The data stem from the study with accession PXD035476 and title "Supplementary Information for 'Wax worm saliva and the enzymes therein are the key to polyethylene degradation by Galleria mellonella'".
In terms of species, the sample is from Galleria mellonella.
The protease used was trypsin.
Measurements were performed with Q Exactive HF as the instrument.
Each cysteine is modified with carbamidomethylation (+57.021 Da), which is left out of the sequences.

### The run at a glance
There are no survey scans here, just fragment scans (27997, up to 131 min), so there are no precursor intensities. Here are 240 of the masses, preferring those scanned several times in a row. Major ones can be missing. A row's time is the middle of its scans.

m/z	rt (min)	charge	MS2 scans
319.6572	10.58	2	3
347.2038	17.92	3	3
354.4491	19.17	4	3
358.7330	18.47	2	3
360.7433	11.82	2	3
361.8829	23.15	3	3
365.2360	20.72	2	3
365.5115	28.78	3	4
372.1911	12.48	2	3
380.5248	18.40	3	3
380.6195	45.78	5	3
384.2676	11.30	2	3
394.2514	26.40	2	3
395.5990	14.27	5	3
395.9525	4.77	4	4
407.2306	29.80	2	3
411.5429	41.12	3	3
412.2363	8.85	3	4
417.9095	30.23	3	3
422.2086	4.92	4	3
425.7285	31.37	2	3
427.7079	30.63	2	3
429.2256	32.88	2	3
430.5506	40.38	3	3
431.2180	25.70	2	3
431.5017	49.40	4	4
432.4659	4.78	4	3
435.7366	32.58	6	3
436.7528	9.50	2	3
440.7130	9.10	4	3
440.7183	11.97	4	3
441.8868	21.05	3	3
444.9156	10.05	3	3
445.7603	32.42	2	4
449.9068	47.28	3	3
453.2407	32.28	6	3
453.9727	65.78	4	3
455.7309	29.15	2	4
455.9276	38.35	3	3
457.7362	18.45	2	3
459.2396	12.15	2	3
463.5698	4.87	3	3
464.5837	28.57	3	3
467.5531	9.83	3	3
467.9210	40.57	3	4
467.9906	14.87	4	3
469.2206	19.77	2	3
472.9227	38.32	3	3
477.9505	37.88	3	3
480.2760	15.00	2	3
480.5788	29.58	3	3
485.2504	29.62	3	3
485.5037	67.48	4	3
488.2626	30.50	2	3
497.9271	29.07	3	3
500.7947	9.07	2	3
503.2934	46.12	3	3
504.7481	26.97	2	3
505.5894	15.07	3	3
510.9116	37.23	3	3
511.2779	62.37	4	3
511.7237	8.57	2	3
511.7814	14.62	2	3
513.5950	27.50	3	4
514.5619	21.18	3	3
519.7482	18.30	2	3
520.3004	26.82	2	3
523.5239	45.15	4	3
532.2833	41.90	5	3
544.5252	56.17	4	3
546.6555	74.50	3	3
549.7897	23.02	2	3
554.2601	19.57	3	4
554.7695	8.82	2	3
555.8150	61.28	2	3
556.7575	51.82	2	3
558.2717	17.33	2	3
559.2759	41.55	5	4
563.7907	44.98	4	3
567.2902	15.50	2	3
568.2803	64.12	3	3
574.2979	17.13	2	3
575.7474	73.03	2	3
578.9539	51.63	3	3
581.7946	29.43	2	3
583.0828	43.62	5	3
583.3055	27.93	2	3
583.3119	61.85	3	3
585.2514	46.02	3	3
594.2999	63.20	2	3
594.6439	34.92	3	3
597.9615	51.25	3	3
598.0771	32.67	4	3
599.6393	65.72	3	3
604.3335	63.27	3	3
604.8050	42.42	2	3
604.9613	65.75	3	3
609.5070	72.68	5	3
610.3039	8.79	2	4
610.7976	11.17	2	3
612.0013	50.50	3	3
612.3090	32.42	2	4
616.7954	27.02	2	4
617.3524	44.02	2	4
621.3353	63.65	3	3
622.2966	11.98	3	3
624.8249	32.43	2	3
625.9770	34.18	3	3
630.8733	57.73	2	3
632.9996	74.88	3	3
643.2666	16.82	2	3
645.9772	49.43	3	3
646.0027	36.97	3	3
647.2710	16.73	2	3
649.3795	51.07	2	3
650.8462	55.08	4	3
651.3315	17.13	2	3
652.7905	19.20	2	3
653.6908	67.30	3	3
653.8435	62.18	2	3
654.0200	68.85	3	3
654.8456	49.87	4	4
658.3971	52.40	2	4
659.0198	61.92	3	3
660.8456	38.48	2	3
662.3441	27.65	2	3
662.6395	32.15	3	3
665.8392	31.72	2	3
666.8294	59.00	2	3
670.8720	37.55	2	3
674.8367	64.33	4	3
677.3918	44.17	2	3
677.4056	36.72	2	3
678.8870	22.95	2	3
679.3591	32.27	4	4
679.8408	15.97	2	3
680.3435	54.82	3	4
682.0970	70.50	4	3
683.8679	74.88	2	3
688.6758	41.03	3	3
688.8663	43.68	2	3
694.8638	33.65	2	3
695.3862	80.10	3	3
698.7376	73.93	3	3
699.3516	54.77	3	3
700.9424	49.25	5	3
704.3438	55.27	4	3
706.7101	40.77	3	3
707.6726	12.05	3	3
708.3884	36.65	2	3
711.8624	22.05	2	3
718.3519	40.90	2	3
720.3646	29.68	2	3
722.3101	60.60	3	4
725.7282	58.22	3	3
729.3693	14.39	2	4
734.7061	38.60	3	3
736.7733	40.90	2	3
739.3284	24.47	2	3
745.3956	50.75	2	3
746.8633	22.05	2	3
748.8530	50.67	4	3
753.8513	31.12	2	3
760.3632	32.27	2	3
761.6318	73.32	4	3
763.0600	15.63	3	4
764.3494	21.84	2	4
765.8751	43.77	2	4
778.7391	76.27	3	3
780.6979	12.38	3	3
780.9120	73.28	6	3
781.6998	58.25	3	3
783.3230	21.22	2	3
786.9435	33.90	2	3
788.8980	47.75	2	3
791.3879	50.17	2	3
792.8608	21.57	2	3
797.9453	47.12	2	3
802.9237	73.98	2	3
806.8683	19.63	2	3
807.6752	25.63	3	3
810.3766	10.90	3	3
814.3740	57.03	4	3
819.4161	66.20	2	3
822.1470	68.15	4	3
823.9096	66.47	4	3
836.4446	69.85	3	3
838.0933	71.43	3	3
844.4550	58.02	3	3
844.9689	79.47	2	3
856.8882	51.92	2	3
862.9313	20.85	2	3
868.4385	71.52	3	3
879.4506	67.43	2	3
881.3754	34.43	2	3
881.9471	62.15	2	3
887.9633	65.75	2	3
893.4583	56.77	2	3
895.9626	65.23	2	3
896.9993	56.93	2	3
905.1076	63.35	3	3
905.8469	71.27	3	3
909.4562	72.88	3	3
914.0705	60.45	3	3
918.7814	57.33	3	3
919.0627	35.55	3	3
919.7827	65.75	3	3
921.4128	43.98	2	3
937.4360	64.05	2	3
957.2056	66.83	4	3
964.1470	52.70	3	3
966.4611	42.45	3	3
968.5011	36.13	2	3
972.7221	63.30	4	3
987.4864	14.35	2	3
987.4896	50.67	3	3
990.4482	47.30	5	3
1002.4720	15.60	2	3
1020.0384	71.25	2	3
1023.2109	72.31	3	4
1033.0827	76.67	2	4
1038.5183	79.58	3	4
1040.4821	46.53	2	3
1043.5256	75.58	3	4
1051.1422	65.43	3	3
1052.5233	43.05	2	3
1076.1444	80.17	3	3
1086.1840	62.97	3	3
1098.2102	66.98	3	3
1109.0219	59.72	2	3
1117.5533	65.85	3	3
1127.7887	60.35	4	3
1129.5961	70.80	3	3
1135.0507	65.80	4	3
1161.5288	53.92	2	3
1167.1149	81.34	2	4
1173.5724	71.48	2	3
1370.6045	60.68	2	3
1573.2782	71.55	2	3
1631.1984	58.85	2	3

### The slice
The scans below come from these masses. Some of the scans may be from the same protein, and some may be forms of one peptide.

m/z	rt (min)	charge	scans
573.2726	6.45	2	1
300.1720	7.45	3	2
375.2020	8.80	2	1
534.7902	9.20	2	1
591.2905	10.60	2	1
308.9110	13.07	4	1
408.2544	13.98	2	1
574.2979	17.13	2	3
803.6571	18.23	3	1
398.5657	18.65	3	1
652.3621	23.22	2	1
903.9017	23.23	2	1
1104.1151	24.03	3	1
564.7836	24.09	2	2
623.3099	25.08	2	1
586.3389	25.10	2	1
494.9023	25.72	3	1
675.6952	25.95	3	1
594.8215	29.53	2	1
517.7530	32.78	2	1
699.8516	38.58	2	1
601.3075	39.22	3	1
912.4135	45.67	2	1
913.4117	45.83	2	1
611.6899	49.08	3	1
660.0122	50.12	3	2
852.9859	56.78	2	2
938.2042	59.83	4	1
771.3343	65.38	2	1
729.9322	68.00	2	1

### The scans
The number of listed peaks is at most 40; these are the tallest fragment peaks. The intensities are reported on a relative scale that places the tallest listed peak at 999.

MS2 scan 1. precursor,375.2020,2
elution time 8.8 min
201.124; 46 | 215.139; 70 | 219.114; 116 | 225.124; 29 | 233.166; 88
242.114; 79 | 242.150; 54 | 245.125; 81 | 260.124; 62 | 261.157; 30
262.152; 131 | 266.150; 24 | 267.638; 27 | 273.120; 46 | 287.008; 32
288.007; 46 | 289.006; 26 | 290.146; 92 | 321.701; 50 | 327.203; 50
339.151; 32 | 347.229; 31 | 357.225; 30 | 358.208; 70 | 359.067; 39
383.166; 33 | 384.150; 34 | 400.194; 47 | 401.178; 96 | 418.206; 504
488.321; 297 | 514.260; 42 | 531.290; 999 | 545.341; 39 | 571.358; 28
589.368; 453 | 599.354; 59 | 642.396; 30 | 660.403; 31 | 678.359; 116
Top candidate: no confident match

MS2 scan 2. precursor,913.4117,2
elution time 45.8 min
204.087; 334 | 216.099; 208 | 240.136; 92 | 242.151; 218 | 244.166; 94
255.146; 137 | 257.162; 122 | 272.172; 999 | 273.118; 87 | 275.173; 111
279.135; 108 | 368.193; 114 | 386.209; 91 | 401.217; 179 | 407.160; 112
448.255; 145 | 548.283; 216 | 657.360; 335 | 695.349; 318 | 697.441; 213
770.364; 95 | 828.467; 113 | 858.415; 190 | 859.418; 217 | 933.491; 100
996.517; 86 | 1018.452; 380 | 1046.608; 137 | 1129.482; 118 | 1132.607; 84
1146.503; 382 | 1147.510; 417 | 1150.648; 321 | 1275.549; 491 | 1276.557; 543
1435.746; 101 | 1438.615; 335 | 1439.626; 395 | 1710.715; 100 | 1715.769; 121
Top candidate: IGSQYEQCYFFEPR at M+2 (0.99)
Marked peaks:
- y2, 272.17
- y9 isotope, 1276.56
- y9, 1275.55
- y8 isotope, 1147.51
- y10 isotope, 1439.63
- y8, 1146.50
- y7, 1018.45
- y10, 1438.62
- y5, 695.35
- y6 isotope, 859.42
- y4, 548.28
- SQ internal, 216.10
- y6, 858.42
- y3, 401.22
- y2-NH3, 255.15
- b9, 1129.48
- b4-H2O, 368.19
- y13, 1710.72
- b3-H2O, 240.14
- b4, 386.21
- GSQ internal, 273.12

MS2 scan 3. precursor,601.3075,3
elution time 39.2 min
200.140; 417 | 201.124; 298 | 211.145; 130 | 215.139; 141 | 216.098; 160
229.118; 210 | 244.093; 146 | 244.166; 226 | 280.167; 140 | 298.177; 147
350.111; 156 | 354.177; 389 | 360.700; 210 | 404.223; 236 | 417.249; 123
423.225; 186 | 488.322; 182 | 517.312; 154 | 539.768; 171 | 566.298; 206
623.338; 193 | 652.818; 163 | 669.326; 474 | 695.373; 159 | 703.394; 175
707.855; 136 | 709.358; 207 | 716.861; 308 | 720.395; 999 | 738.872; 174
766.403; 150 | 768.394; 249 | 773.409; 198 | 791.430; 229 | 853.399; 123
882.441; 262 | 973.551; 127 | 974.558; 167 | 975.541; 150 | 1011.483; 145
Top candidate: KVYYDVNEAPSLFEK (0.99)
Marked peaks:
- y6, 720.40
- b5, 669.33
- b7, 882.44
- b6, 768.39
- y7, 791.43
- y6^2, 360.70
- y5, 623.34
- y3, 423.23
- PSL internal, 298.18
- b8, 1011.48
- PSL-H2O internal, 280.17
- b2-NH3, 211.15

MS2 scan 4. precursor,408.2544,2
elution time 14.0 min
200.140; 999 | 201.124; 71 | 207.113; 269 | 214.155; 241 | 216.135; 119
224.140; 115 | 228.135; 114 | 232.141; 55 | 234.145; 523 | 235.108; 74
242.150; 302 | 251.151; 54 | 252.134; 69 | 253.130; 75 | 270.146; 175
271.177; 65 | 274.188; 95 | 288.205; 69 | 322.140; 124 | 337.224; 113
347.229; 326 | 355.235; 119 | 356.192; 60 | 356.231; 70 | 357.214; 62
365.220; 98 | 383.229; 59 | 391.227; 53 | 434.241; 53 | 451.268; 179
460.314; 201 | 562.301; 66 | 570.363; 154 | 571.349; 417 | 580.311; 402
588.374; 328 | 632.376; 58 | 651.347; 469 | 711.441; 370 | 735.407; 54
Top candidate: NIQIISK (0.65)
Marked peaks:
- a2, 200.14
- y2, 234.15
- y5-NH3, 571.35
- y5, 588.37
- y3, 347.23
- IQ internal, 242.15
- IQ-CO internal, 214.16
- y4, 460.31
- b4-H2O, 451.27
- y5-H2O, 570.36
- IQI internal, 355.24
- y2-H2O, 216.14
- b2, 228.14
- IS internal, 201.12
- b3, 356.19

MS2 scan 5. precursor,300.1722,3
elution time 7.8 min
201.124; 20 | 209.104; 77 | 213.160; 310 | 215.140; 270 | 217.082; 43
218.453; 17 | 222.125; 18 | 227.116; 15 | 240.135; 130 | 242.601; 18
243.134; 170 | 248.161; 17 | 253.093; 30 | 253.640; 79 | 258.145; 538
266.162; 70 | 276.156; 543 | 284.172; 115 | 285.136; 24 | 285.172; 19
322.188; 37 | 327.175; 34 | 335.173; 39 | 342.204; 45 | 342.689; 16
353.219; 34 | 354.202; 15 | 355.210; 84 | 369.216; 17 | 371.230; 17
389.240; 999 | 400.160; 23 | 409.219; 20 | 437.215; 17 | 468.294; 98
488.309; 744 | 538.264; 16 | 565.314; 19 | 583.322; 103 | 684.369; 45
Top candidate: none found

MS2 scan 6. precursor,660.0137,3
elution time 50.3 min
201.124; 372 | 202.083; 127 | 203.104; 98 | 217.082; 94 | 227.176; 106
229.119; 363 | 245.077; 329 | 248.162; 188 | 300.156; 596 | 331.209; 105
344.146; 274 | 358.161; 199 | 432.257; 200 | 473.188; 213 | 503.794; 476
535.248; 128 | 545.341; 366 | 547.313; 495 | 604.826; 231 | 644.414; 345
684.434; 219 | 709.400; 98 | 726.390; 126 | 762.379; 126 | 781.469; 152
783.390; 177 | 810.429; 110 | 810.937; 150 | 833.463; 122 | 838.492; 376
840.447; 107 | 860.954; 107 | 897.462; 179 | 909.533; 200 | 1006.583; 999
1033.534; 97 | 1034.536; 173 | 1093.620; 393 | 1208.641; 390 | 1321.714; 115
Top candidate: AIDLDELDSPAGHVLTGVR (0.99)
Marked peaks:
- y10, 1006.58
- b3, 300.16
- y11^2, 547.31
- y10^2, 503.79
- y11, 1093.62
- y12, 1208.64
- y8, 838.49
- ID-CO internal, 201.12
- y5, 545.34
- ID internal, 229.12
- y6, 644.41
- DE internal, 245.08
- DLD internal, 344.15
- y12^2, 604.83
- DLDE internal, 473.19
- y9, 909.53
- y4, 432.26
- LDE internal, 358.16
- y17^2, 897.46
- y15^2, 783.39
- y7, 781.47
- y13, 1321.71
- y3, 331.21
- DE-CO internal, 217.08

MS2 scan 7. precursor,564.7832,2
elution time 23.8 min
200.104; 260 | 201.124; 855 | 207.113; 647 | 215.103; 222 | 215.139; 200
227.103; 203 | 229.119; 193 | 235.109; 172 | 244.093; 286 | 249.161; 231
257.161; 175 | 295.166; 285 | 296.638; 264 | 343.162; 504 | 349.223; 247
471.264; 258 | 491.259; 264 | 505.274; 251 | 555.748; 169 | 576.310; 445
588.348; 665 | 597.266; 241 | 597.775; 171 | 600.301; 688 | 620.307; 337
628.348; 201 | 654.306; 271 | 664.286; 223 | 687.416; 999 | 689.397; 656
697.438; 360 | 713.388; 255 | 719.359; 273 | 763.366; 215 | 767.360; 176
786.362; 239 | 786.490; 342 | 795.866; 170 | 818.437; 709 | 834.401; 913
Top candidate: no confident match

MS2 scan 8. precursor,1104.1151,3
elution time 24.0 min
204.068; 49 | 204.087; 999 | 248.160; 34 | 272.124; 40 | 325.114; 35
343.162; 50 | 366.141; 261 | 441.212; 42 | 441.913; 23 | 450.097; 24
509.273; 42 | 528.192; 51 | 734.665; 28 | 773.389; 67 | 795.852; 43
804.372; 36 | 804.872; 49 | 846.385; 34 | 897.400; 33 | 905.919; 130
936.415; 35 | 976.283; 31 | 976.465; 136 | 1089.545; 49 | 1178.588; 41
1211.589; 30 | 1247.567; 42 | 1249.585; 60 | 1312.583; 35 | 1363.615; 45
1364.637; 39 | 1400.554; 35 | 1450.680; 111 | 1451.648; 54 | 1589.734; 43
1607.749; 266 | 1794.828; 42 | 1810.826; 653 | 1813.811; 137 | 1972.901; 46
Top candidate: none found

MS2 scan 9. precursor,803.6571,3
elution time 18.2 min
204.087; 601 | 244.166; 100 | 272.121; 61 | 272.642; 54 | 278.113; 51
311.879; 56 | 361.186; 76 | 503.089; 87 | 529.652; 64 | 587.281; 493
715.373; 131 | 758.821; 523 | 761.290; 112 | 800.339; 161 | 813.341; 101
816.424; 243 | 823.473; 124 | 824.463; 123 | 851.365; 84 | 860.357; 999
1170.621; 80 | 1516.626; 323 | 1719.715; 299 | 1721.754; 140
Top candidate: no confident match

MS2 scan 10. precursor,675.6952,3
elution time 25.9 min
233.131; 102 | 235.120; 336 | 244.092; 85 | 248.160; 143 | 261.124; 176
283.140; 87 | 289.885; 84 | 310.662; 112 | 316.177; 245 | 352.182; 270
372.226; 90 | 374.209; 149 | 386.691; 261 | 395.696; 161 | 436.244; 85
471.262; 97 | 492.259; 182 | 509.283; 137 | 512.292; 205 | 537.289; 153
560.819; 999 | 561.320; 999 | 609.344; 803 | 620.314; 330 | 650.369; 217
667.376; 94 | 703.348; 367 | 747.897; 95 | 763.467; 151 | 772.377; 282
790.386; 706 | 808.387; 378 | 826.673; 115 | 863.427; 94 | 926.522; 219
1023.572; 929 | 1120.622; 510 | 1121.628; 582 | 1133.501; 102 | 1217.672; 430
Top candidate: HPVSAQTSPPPYIITTSTK (0.99)
Marked peaks:
- y10^2, 560.82
- y10^2 isotope, 561.32
- y9, 1023.57
- y11^2, 609.34
- b8-H2O, 790.39
- y10 isotope, 1121.63
- y10, 1120.62
- y11, 1217.67
- b8, 808.39
- b7-H2O, 703.35
- b2, 235.12
- b6, 620.31
- b7-H2O^2, 352.18
- b3-H2O, 316.18
- y8, 926.52
- y6, 650.37
- y9^2, 512.29
- b5, 492.26
- PY internal, 261.12
- b8-H2O^2, 395.70
- y5, 537.29
- y7, 763.47
- PYI internal, 374.21
- y2, 248.16
- b6^2, 310.66
- PY-CO internal, 233.13
- PPYI internal, 471.26
- y4, 436.24

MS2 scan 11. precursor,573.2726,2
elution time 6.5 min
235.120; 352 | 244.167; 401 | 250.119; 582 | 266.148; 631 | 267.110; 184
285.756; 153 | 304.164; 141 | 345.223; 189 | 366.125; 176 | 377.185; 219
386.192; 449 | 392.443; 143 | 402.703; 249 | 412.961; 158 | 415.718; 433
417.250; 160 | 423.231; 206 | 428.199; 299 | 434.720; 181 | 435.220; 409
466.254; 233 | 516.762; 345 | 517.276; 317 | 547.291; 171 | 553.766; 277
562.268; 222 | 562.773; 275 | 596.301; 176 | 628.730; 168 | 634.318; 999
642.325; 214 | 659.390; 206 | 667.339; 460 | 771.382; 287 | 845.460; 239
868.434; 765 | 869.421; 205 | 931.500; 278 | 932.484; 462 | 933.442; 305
Top candidate: NYPHSSDAVR (0.99)
Marked peaks:
- y6, 634.32
- y8, 868.43
- a2, 250.12
- y7^2, 386.19
- y7, 771.38
- y7-H2O^2, 377.19
- y3, 345.22
- y8^2, 434.72
- y5, 547.29

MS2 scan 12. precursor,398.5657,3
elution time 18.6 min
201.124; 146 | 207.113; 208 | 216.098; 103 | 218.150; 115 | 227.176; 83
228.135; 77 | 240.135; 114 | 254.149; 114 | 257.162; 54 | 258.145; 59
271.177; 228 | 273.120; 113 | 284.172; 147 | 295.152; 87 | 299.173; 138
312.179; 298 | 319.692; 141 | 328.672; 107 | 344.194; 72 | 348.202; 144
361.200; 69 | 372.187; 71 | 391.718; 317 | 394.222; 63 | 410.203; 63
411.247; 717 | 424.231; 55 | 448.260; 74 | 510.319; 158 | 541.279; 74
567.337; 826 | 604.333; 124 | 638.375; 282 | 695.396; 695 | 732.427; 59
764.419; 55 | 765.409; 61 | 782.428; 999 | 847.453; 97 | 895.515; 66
Top candidate: GGALLSGAGVVHR (0.99)
Marked peaks:
- y8, 782.43
- y5, 567.34
- y3, 411.25
- y7, 695.40
- y8^2, 391.72
- y2, 312.18
- y6, 638.38
- a4, 271.18
- y4, 510.32
- y5^2, 284.17
- LS internal, 201.12
- y7^2, 348.20
- y6^2, 319.69
- b4, 299.17
- LSG-H2O internal, 240.14
- SGAG internal, 273.12
- SGA internal, 216.10
- y2-NH3, 295.15
- LL internal, 227.18
- AGV internal, 228.14
- y9^2, 448.26
- y9, 895.52
- y3-NH3, 394.22
- y8-NH3, 765.41
- LSG internal, 258.15
- y8-H2O, 764.42

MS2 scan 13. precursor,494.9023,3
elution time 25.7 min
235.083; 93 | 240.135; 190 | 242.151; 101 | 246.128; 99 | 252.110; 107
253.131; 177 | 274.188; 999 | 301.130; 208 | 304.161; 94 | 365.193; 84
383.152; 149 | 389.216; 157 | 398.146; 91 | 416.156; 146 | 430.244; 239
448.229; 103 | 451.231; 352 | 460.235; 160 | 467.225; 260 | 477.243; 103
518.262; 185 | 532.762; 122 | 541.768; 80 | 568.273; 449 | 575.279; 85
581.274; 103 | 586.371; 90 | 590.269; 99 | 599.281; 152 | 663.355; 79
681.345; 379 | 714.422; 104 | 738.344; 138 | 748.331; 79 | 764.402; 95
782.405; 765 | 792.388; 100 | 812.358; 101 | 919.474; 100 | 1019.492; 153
Top candidate: EGVDYHTLTYER (0.99)
Marked peaks:
- y6, 782.41
- y4, 568.27
- y7-H2O^2, 451.23
- y3, 467.23
- YH internal, 301.13
- y7^2, 460.24
- y9^2, 599.28
- DYH internal, 416.16
- y8-H2O^2, 532.76
- b10^2, 590.27
- y2, 304.16
- y8^2, 541.77

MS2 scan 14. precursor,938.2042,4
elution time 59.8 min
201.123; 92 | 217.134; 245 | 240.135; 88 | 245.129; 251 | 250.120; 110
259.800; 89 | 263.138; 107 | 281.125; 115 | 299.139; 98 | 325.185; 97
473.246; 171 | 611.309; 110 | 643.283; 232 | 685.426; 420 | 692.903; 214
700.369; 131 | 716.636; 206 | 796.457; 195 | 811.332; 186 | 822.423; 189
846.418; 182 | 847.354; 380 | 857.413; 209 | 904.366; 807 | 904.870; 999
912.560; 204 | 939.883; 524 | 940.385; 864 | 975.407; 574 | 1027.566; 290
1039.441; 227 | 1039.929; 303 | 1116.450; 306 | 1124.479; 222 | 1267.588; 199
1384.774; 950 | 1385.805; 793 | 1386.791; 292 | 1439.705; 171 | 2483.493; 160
Top candidate: HDQYVEFTHSDFDADAAQSTVPFIDVQPVQTLK at M+1 (0.90)
Marked peaks:
- b15^2 isotope, 904.87
- y12, 1384.77
- b16^2 isotope, 940.39
- b15^2, 904.37
- b17^2, 975.41
- b16^2, 939.88
- y6, 685.43
- y9, 1027.57
- PF internal, 245.13
- PF-CO internal, 217.13
- b5, 643.28
- b18^2, 1039.44
- b20-H2O^2, 1124.48
- y12^2, 692.90
- y8, 912.56
- y7-NH3, 796.46
- b13^2, 811.33
- PFIDVQ internal, 700.37
- YV internal, 263.14
- TV internal, 201.12

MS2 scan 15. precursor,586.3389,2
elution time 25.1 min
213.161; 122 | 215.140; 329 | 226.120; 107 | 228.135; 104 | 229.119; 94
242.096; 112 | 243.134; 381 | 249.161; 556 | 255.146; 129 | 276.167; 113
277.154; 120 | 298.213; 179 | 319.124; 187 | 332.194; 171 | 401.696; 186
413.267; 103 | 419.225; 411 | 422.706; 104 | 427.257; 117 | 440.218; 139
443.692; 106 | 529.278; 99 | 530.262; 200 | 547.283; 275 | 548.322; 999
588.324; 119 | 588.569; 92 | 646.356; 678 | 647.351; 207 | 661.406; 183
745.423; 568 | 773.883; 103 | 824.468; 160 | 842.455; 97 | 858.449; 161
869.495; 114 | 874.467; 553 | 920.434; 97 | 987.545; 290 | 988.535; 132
Top candidate: ALLEVVQSGQK (0.99)
Marked peaks:
- y6, 646.36
- y7, 745.42
- y8, 874.47
- y4, 419.23
- y9, 987.55
- y5, 547.28
- y5-NH3, 530.26
- b3, 298.21
- y3, 332.19
- b4, 427.26
- y5-H2O, 529.28

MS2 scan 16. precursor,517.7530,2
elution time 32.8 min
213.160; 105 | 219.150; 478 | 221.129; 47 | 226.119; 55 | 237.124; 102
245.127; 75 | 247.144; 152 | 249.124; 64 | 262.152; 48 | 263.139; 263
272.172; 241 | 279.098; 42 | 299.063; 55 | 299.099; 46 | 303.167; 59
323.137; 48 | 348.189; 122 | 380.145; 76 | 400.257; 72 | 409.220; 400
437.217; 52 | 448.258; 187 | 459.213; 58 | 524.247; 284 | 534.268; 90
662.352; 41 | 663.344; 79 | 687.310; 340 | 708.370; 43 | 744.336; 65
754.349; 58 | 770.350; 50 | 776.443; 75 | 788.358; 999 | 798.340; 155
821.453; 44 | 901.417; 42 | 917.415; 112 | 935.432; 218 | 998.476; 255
Top candidate: VFTYDFSR (0.99)
Marked peaks:
- y6, 788.36
- a2, 219.15
- y3, 409.22
- y5, 687.31
- y4, 524.25
- y7, 935.43
- b2, 247.14
- b3, 348.19
- y7-H2O, 917.42
- TYD internal, 380.15
- y2-NH3, 245.13
- FT internal, 249.12
- y7-H2O^2, 459.21
- y6-H2O, 770.35
- y2, 262.15
- FT-CO internal, 221.13
- YD internal, 279.10

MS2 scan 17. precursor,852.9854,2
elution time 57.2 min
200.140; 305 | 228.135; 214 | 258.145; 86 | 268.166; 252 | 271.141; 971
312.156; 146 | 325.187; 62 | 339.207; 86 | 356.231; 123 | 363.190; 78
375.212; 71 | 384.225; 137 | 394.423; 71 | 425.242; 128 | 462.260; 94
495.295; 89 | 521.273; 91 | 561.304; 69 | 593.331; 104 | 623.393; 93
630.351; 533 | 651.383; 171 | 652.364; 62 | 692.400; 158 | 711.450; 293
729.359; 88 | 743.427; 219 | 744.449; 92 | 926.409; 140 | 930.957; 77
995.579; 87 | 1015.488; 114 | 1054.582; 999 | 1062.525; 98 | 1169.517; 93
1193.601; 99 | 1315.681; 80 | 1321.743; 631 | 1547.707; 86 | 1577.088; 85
Top candidate: GVNLPGIPVDLPAVSEK (0.90)
Marked peaks:
- y10, 1054.58
- b3, 271.14
- y13, 1321.74
- y6, 630.35
- NL-CO internal, 200.14
- LPG internal, 268.17
- y7, 743.43
- NL internal, 228.14
- b7, 651.38
- PVD internal, 312.16
- b4, 384.23
- IPVD internal, 425.24
- a4, 356.23
- PVDLPA internal, 593.33
- y4, 462.26
- a7, 623.39
- b6-NH3, 521.27
- y2-H2O, 258.15
- y3, 363.19
- y13-H2O^2, 652.36
- NLP internal, 325.19

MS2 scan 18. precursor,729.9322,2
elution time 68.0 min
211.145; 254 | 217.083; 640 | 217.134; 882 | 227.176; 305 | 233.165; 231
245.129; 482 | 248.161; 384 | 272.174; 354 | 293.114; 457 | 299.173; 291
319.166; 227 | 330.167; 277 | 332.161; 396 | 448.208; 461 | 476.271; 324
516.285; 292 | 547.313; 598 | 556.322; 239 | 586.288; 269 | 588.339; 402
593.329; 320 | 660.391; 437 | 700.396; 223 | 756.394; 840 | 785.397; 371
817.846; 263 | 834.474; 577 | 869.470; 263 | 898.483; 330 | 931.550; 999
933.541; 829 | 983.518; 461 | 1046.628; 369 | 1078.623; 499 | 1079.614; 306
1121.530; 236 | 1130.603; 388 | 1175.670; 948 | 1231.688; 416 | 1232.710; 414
Top candidate: LGIPFSLAIALDTK (0.99)
Marked peaks:
- y9, 931.55
- y11, 1175.67
- y5, 547.31
- y10, 1078.62
- y6, 660.39
- y11^2, 588.34
- PFS internal, 332.16
- y2, 248.16
- y4, 476.27
- PFSLA internal, 516.29
Further peaks fit a co-eluting peptide: TDLFNIYGEFIK/2 at m/z 730.38, with b2 217.08, b3 330.17, y5 593.33, y6 756.39, y8 983.52

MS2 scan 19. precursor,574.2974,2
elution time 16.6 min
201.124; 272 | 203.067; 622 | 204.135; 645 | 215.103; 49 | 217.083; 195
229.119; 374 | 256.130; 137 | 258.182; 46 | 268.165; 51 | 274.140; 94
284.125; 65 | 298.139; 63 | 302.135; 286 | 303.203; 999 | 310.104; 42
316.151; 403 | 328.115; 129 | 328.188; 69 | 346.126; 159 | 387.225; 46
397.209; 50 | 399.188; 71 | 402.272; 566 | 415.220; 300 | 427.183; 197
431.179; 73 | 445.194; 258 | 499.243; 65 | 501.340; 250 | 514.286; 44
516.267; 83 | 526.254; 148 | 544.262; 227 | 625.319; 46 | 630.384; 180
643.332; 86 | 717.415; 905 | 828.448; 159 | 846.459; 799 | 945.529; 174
Top candidate: none found

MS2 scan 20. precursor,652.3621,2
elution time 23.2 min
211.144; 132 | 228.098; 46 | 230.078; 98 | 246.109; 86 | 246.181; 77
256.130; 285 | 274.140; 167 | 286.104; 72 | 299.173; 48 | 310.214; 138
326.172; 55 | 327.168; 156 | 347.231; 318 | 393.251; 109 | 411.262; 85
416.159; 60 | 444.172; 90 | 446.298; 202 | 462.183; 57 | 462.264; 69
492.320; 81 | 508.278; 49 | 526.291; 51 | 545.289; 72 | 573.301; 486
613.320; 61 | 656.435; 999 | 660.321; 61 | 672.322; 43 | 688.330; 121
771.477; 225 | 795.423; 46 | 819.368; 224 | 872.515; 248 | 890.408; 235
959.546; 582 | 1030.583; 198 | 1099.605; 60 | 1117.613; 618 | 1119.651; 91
Top candidate: SVSASTDPIVTVK (0.75)
Marked peaks:
- y6, 656.44
- y11, 1117.61
- y9, 959.55
- y3, 347.23
- b3-H2O, 256.13
- y8, 872.52
- y4, 446.30
- y10, 1030.58
- b3, 274.14
- b4-H2O, 327.17
- PIV internal, 310.21
- PI internal, 211.14
- SAS internal, 246.11
- PIVT internal, 411.26
- y2, 246.18
- y11-H2O, 1099.61
- DPI internal, 326.17
- SAS-H2O internal, 228.10

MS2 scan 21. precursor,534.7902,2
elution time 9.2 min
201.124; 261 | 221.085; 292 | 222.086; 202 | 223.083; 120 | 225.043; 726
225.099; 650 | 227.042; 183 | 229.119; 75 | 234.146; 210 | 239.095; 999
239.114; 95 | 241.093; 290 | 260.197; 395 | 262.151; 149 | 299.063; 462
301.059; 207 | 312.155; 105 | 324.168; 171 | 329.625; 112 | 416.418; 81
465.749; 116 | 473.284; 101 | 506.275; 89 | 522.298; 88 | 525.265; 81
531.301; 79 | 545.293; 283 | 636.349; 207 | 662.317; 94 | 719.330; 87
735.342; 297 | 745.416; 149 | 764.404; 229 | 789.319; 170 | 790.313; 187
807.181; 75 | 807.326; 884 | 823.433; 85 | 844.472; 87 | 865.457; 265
Top candidate: SHVSLPVDSK (0.65)
Marked peaks:
- b2, 225.10
- y5, 545.29
- y2, 234.15
- b3, 324.17
- y7, 745.42
- b5-H2O, 506.28
- y8, 844.47
Further peaks fit a co-eluting peptide: TTTGAYIANR/2 at m/z 534.28, with y4 473.28, y5 636.35, y7 764.40, y8 865.46

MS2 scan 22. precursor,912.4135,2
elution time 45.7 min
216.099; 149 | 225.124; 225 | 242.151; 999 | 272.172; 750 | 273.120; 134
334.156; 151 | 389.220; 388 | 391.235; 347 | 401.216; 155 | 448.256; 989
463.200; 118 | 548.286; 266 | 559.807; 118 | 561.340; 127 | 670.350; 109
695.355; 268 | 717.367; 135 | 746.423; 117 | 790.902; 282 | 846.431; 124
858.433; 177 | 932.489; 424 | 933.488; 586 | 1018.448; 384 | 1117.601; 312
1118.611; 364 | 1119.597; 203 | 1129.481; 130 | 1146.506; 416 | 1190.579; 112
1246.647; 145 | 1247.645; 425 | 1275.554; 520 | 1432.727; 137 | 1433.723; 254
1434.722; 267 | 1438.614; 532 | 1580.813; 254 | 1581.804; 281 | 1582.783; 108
Top candidate: IGSQYEQCYFFEPR (0.99)
Marked peaks:
- y2, 272.17
- y10, 1438.61
- y9, 1275.55
- y8, 1146.51
- y7, 1018.45
- y5, 695.36
- y4, 548.29
- y3, 401.22
- GSQ internal, 273.12

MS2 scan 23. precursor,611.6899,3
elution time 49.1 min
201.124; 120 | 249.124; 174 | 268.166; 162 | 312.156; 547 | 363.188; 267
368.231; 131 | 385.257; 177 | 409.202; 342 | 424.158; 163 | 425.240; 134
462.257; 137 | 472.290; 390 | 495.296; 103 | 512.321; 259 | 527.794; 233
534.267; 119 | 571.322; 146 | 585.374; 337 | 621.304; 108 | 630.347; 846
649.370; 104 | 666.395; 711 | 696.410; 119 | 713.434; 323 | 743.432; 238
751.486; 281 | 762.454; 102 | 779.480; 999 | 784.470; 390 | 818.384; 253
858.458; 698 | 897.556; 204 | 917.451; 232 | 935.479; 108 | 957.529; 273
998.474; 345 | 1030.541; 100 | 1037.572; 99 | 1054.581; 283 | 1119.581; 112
Relative to scan 17, the neutral mass is about 128.09 Da heavier. Shared peaks include scan 17's y3, y4, y6, y7 and y10. Shifted by that mass: scan 17's b4 to 512.32 (b5 here), b7 to 779.48 (b8 here).
Top candidate: KGVNLPGIPVDLPAVSEK (0.99)
Marked peaks:
- b8, 779.48
- y6, 630.35
- b7, 666.40
- y8, 858.46
- PVD internal, 312.16
- y10, 1054.58
- a8, 751.49
- y9, 957.53
- y3, 363.19
- b5, 512.32
- y7, 743.43
- y10^2, 527.79
- b3-NH3, 268.17
- y4, 462.26
- IPVD internal, 425.24
- b7-NH3, 649.37
- b5-NH3, 495.30
- b8-NH3, 762.45

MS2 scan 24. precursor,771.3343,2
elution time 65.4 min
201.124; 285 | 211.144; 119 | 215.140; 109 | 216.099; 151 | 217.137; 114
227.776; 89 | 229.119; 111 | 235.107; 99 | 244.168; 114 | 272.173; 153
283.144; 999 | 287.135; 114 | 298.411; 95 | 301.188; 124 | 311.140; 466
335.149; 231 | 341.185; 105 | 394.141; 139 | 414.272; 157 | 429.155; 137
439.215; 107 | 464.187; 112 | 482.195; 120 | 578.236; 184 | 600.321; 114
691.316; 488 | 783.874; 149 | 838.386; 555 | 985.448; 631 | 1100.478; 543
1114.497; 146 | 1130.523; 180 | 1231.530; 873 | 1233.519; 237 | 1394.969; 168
Top candidate: YFMDFFLNECR (0.99)
Marked peaks:
- a2, 283.14
- y9, 1231.53
- y7, 985.45
- y6, 838.39
- y8, 1100.48
- y5, 691.32
- b2, 311.14
- y2, 335.15
- y4, 578.24
- FMD internal, 394.14
- y3, 464.19

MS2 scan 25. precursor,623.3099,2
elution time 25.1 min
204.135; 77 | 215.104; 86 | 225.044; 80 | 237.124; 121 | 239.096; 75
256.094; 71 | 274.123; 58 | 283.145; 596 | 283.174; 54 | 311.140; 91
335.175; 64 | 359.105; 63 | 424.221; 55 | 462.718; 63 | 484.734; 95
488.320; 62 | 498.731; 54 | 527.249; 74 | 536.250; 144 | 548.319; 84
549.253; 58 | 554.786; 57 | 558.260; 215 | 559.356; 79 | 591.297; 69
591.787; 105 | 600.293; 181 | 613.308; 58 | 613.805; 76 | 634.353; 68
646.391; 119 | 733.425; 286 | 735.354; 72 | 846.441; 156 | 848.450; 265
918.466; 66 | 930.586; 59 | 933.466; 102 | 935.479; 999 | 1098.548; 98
Top candidate: FYSDSSATLVR (0.99)
Marked peaks:
- y9, 935.48
- a2, 283.15
- y7, 733.43
- y8, 848.45
- y6, 646.39
- y10, 1098.55
- b2, 311.14
- y5, 559.36
- y4, 488.32

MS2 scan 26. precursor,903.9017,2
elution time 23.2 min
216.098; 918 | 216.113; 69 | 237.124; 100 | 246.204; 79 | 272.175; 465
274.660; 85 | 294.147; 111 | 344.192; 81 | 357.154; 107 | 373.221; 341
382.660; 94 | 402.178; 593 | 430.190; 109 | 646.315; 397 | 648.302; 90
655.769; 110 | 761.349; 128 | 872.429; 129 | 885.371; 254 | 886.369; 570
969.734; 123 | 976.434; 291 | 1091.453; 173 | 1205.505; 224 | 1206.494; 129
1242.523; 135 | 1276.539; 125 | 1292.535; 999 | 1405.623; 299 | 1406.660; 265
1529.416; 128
Top candidate: SQWISNDNTDGTDTPR (0.99)
Marked peaks:
- y12, 1292.54
- b2, 216.10
- b3, 402.18
- y2, 272.18
- y6, 646.32
- y3, 373.22
- y13, 1405.62
- y9, 976.43
- y11, 1205.51
- y10, 1091.45
- y7, 761.35

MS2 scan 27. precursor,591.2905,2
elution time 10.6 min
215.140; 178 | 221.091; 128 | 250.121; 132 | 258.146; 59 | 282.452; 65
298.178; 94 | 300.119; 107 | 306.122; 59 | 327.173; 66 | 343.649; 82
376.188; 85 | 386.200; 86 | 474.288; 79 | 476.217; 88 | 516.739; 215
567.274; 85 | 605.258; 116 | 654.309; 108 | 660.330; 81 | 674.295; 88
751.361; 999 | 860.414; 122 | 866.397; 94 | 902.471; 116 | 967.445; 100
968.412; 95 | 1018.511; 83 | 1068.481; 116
Top candidate: LTTDPSYQEK (0.99)
Marked peaks:
- y6, 751.36
- b2, 215.14
- y9, 1068.48
- PSYQE internal, 605.26
- y5, 654.31
- DPS internal, 300.12
- y8, 967.45
- b3-H2O, 298.18
- y7, 866.40
- PSYQ internal, 476.22
- y3-H2O, 386.20
- y4, 567.27
- y6^2, 376.19
- y2-H2O, 258.15

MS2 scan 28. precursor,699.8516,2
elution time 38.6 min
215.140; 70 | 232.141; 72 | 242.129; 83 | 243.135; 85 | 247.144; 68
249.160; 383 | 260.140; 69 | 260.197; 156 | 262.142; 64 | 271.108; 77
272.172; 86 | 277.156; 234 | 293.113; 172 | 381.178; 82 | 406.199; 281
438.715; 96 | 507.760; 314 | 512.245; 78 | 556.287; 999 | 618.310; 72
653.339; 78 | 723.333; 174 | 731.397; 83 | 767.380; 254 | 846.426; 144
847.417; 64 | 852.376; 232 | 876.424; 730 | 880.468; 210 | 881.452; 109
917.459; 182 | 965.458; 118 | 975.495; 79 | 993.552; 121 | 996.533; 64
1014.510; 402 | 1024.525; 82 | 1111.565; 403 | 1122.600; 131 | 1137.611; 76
Top candidate: WTPPADLNDEIK (0.99)
Marked peaks:
- y10^2, 556.29
- y10, 1111.57
- y9, 1014.51
- y9^2, 507.76
- y8, 917.46
- y2, 260.20
- y7, 846.43
- y6, 731.40
- PPAD internal, 381.18
- y5, 618.31
- a2, 260.14

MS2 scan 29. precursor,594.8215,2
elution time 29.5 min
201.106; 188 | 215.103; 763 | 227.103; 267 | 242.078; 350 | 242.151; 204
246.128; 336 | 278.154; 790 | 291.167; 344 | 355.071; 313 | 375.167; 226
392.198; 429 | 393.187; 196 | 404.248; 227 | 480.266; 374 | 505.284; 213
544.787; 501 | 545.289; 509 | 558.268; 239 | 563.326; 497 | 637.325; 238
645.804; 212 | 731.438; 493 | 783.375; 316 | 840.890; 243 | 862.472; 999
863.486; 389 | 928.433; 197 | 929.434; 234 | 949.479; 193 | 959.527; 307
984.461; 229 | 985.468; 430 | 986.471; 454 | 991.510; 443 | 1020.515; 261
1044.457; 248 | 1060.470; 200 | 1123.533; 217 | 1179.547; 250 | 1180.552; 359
Top candidate: AGTPMEVVISGK (0.90)
Marked peaks:
- y8, 862.47
- y7, 731.44
- y9^2, 480.27
- y3, 291.17
- y9, 959.53
- y4, 404.25

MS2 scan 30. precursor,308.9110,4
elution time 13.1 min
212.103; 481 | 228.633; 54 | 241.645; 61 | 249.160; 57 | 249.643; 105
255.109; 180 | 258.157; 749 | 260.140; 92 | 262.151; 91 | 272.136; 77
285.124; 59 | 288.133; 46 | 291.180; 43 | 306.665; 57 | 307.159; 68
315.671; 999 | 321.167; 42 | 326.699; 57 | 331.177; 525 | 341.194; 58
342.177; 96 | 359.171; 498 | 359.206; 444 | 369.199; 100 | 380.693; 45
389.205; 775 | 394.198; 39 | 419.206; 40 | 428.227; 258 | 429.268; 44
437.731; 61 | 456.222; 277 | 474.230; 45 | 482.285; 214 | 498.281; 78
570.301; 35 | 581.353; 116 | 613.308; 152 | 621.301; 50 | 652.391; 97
Top candidate: none found

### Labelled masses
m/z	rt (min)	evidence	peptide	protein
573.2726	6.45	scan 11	NYPHSSDAVR	folate gamma-glutamyl hydrolase (A0A6J1X773)
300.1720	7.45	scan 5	unlabelled	-
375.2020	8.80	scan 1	unlabelled	-
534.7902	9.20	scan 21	SHVSLPVDSK (uncertain)	Uncharacterized protein LOC113519932 isoform X2 (A0A6J1X4M9), if the peptide is right
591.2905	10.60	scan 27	LTTDPSYQEK	Pyruvate kinase (A0ABM3MDE3)
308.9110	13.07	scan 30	unlabelled	-
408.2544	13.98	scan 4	NIQIISK (uncertain)	Pyruvate kinase (A0ABM3MDE3), if the peptide is right
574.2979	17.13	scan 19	unlabelled	-
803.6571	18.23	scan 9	unlabelled	-
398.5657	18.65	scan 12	GGALLSGAGVVHR	Uncharacterized protein LOC113519932 isoform X2 (A0A6J1X4M9)
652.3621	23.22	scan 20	SVSASTDPIVTVK (uncertain)	-
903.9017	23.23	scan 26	SQWISNDNTDGTDTPR	Uncharacterized protein LOC113519932 isoform X2 (A0A6J1X4M9)
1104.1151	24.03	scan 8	unlabelled	-
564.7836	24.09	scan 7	unlabelled	-
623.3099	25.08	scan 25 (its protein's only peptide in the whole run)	FYSDSSATLVR	Uncharacterized protein LOC113510066 (A0A6J1WGL2) (rests on one peptide)
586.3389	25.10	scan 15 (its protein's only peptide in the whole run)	ALLEVVQSGQK	Proteasome subunit alpha type (A0ABM3MTA6) (rests on one peptide)
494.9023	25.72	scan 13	EGVDYHTLTYER	Uncharacterized protein LOC113519932 isoform X2 (A0A6J1X4M9)
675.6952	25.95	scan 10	HPVSAQTSPPPYIITTSTK	Defense protein Hdd11 (A0ABM3N2R1)
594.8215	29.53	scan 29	AGTPMEVVISGK	Defense protein Hdd11 (A0ABM3N2R1)
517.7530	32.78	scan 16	VFTYDFSR	Uncharacterized protein LOC113519932 isoform X2 (A0A6J1X4M9)
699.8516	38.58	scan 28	WTPPADLNDEIK	Defense protein Hdd11 (A0ABM3N2R1)
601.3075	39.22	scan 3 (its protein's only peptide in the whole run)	KVYYDVNEAPSLFEK	Cysteine proteinase B-like (A0A6J1WCK9) (rests on one peptide)
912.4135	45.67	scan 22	IGSQYEQCYFFEPR	folate gamma-glutamyl hydrolase (A0A6J1X773)
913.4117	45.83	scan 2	IGSQYEQCYFFEPR at M+2	folate gamma-glutamyl hydrolase (A0A6J1X773)
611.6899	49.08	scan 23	KGVNLPGIPVDLPAVSEK	Pyruvate kinase (A0ABM3MDE3)
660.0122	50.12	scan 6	AIDLDELDSPAGHVLTGVR	Uncharacterized protein LOC113519932 isoform X2 (A0A6J1X4M9)
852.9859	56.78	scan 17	GVNLPGIPVDLPAVSEK	Pyruvate kinase (A0ABM3MDE3)
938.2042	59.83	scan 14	HDQYVEFTHSDFDADAAQSTVPFIDVQPVQTLK at M+1	Uncharacterized protein LOC113519932 isoform X2 (A0A6J1X4M9)
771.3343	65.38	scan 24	YFMDFFLNECR	folate gamma-glutamyl hydrolase (A0A6J1X773)
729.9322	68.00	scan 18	LGIPFSLAIALDTK	Pyruvate kinase (A0ABM3MDE3)

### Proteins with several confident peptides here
- Scans 2, 11, 22 and 24: 3 peptides of folate gamma-glutamyl hydrolase (LOC113521186, A0A6J1X773). These scans cover residues 310-319, 323-333 and 361-374 of its 381 residues.
- Scans 6, 12, 13, 14, 16 and 26: 6 peptides of Uncharacterized protein LOC113519932 isoform X2 (LOC113519932, A0A6J1X4M9). These scans cover residues 517-528, 530-548, 577-592, 616-661 and 674-681 of its 707 residues. Scan 21 may belong here too.
- Scans 10, 28 and 29: 3 peptides of Defense protein Hdd11 (LOC113516725, A0ABM3N2R1). These scans cover residues 35-53, 57-68 and 130-141 of its 166 residues.
- Scans 17, 18, 23 and 27: 4 peptides of Pyruvate kinase (LOC113515519, A0ABM3MDE3). These scans cover residues 107-120, 147-156 and 212-229 of its 536 residues. Scan 4 may belong here too.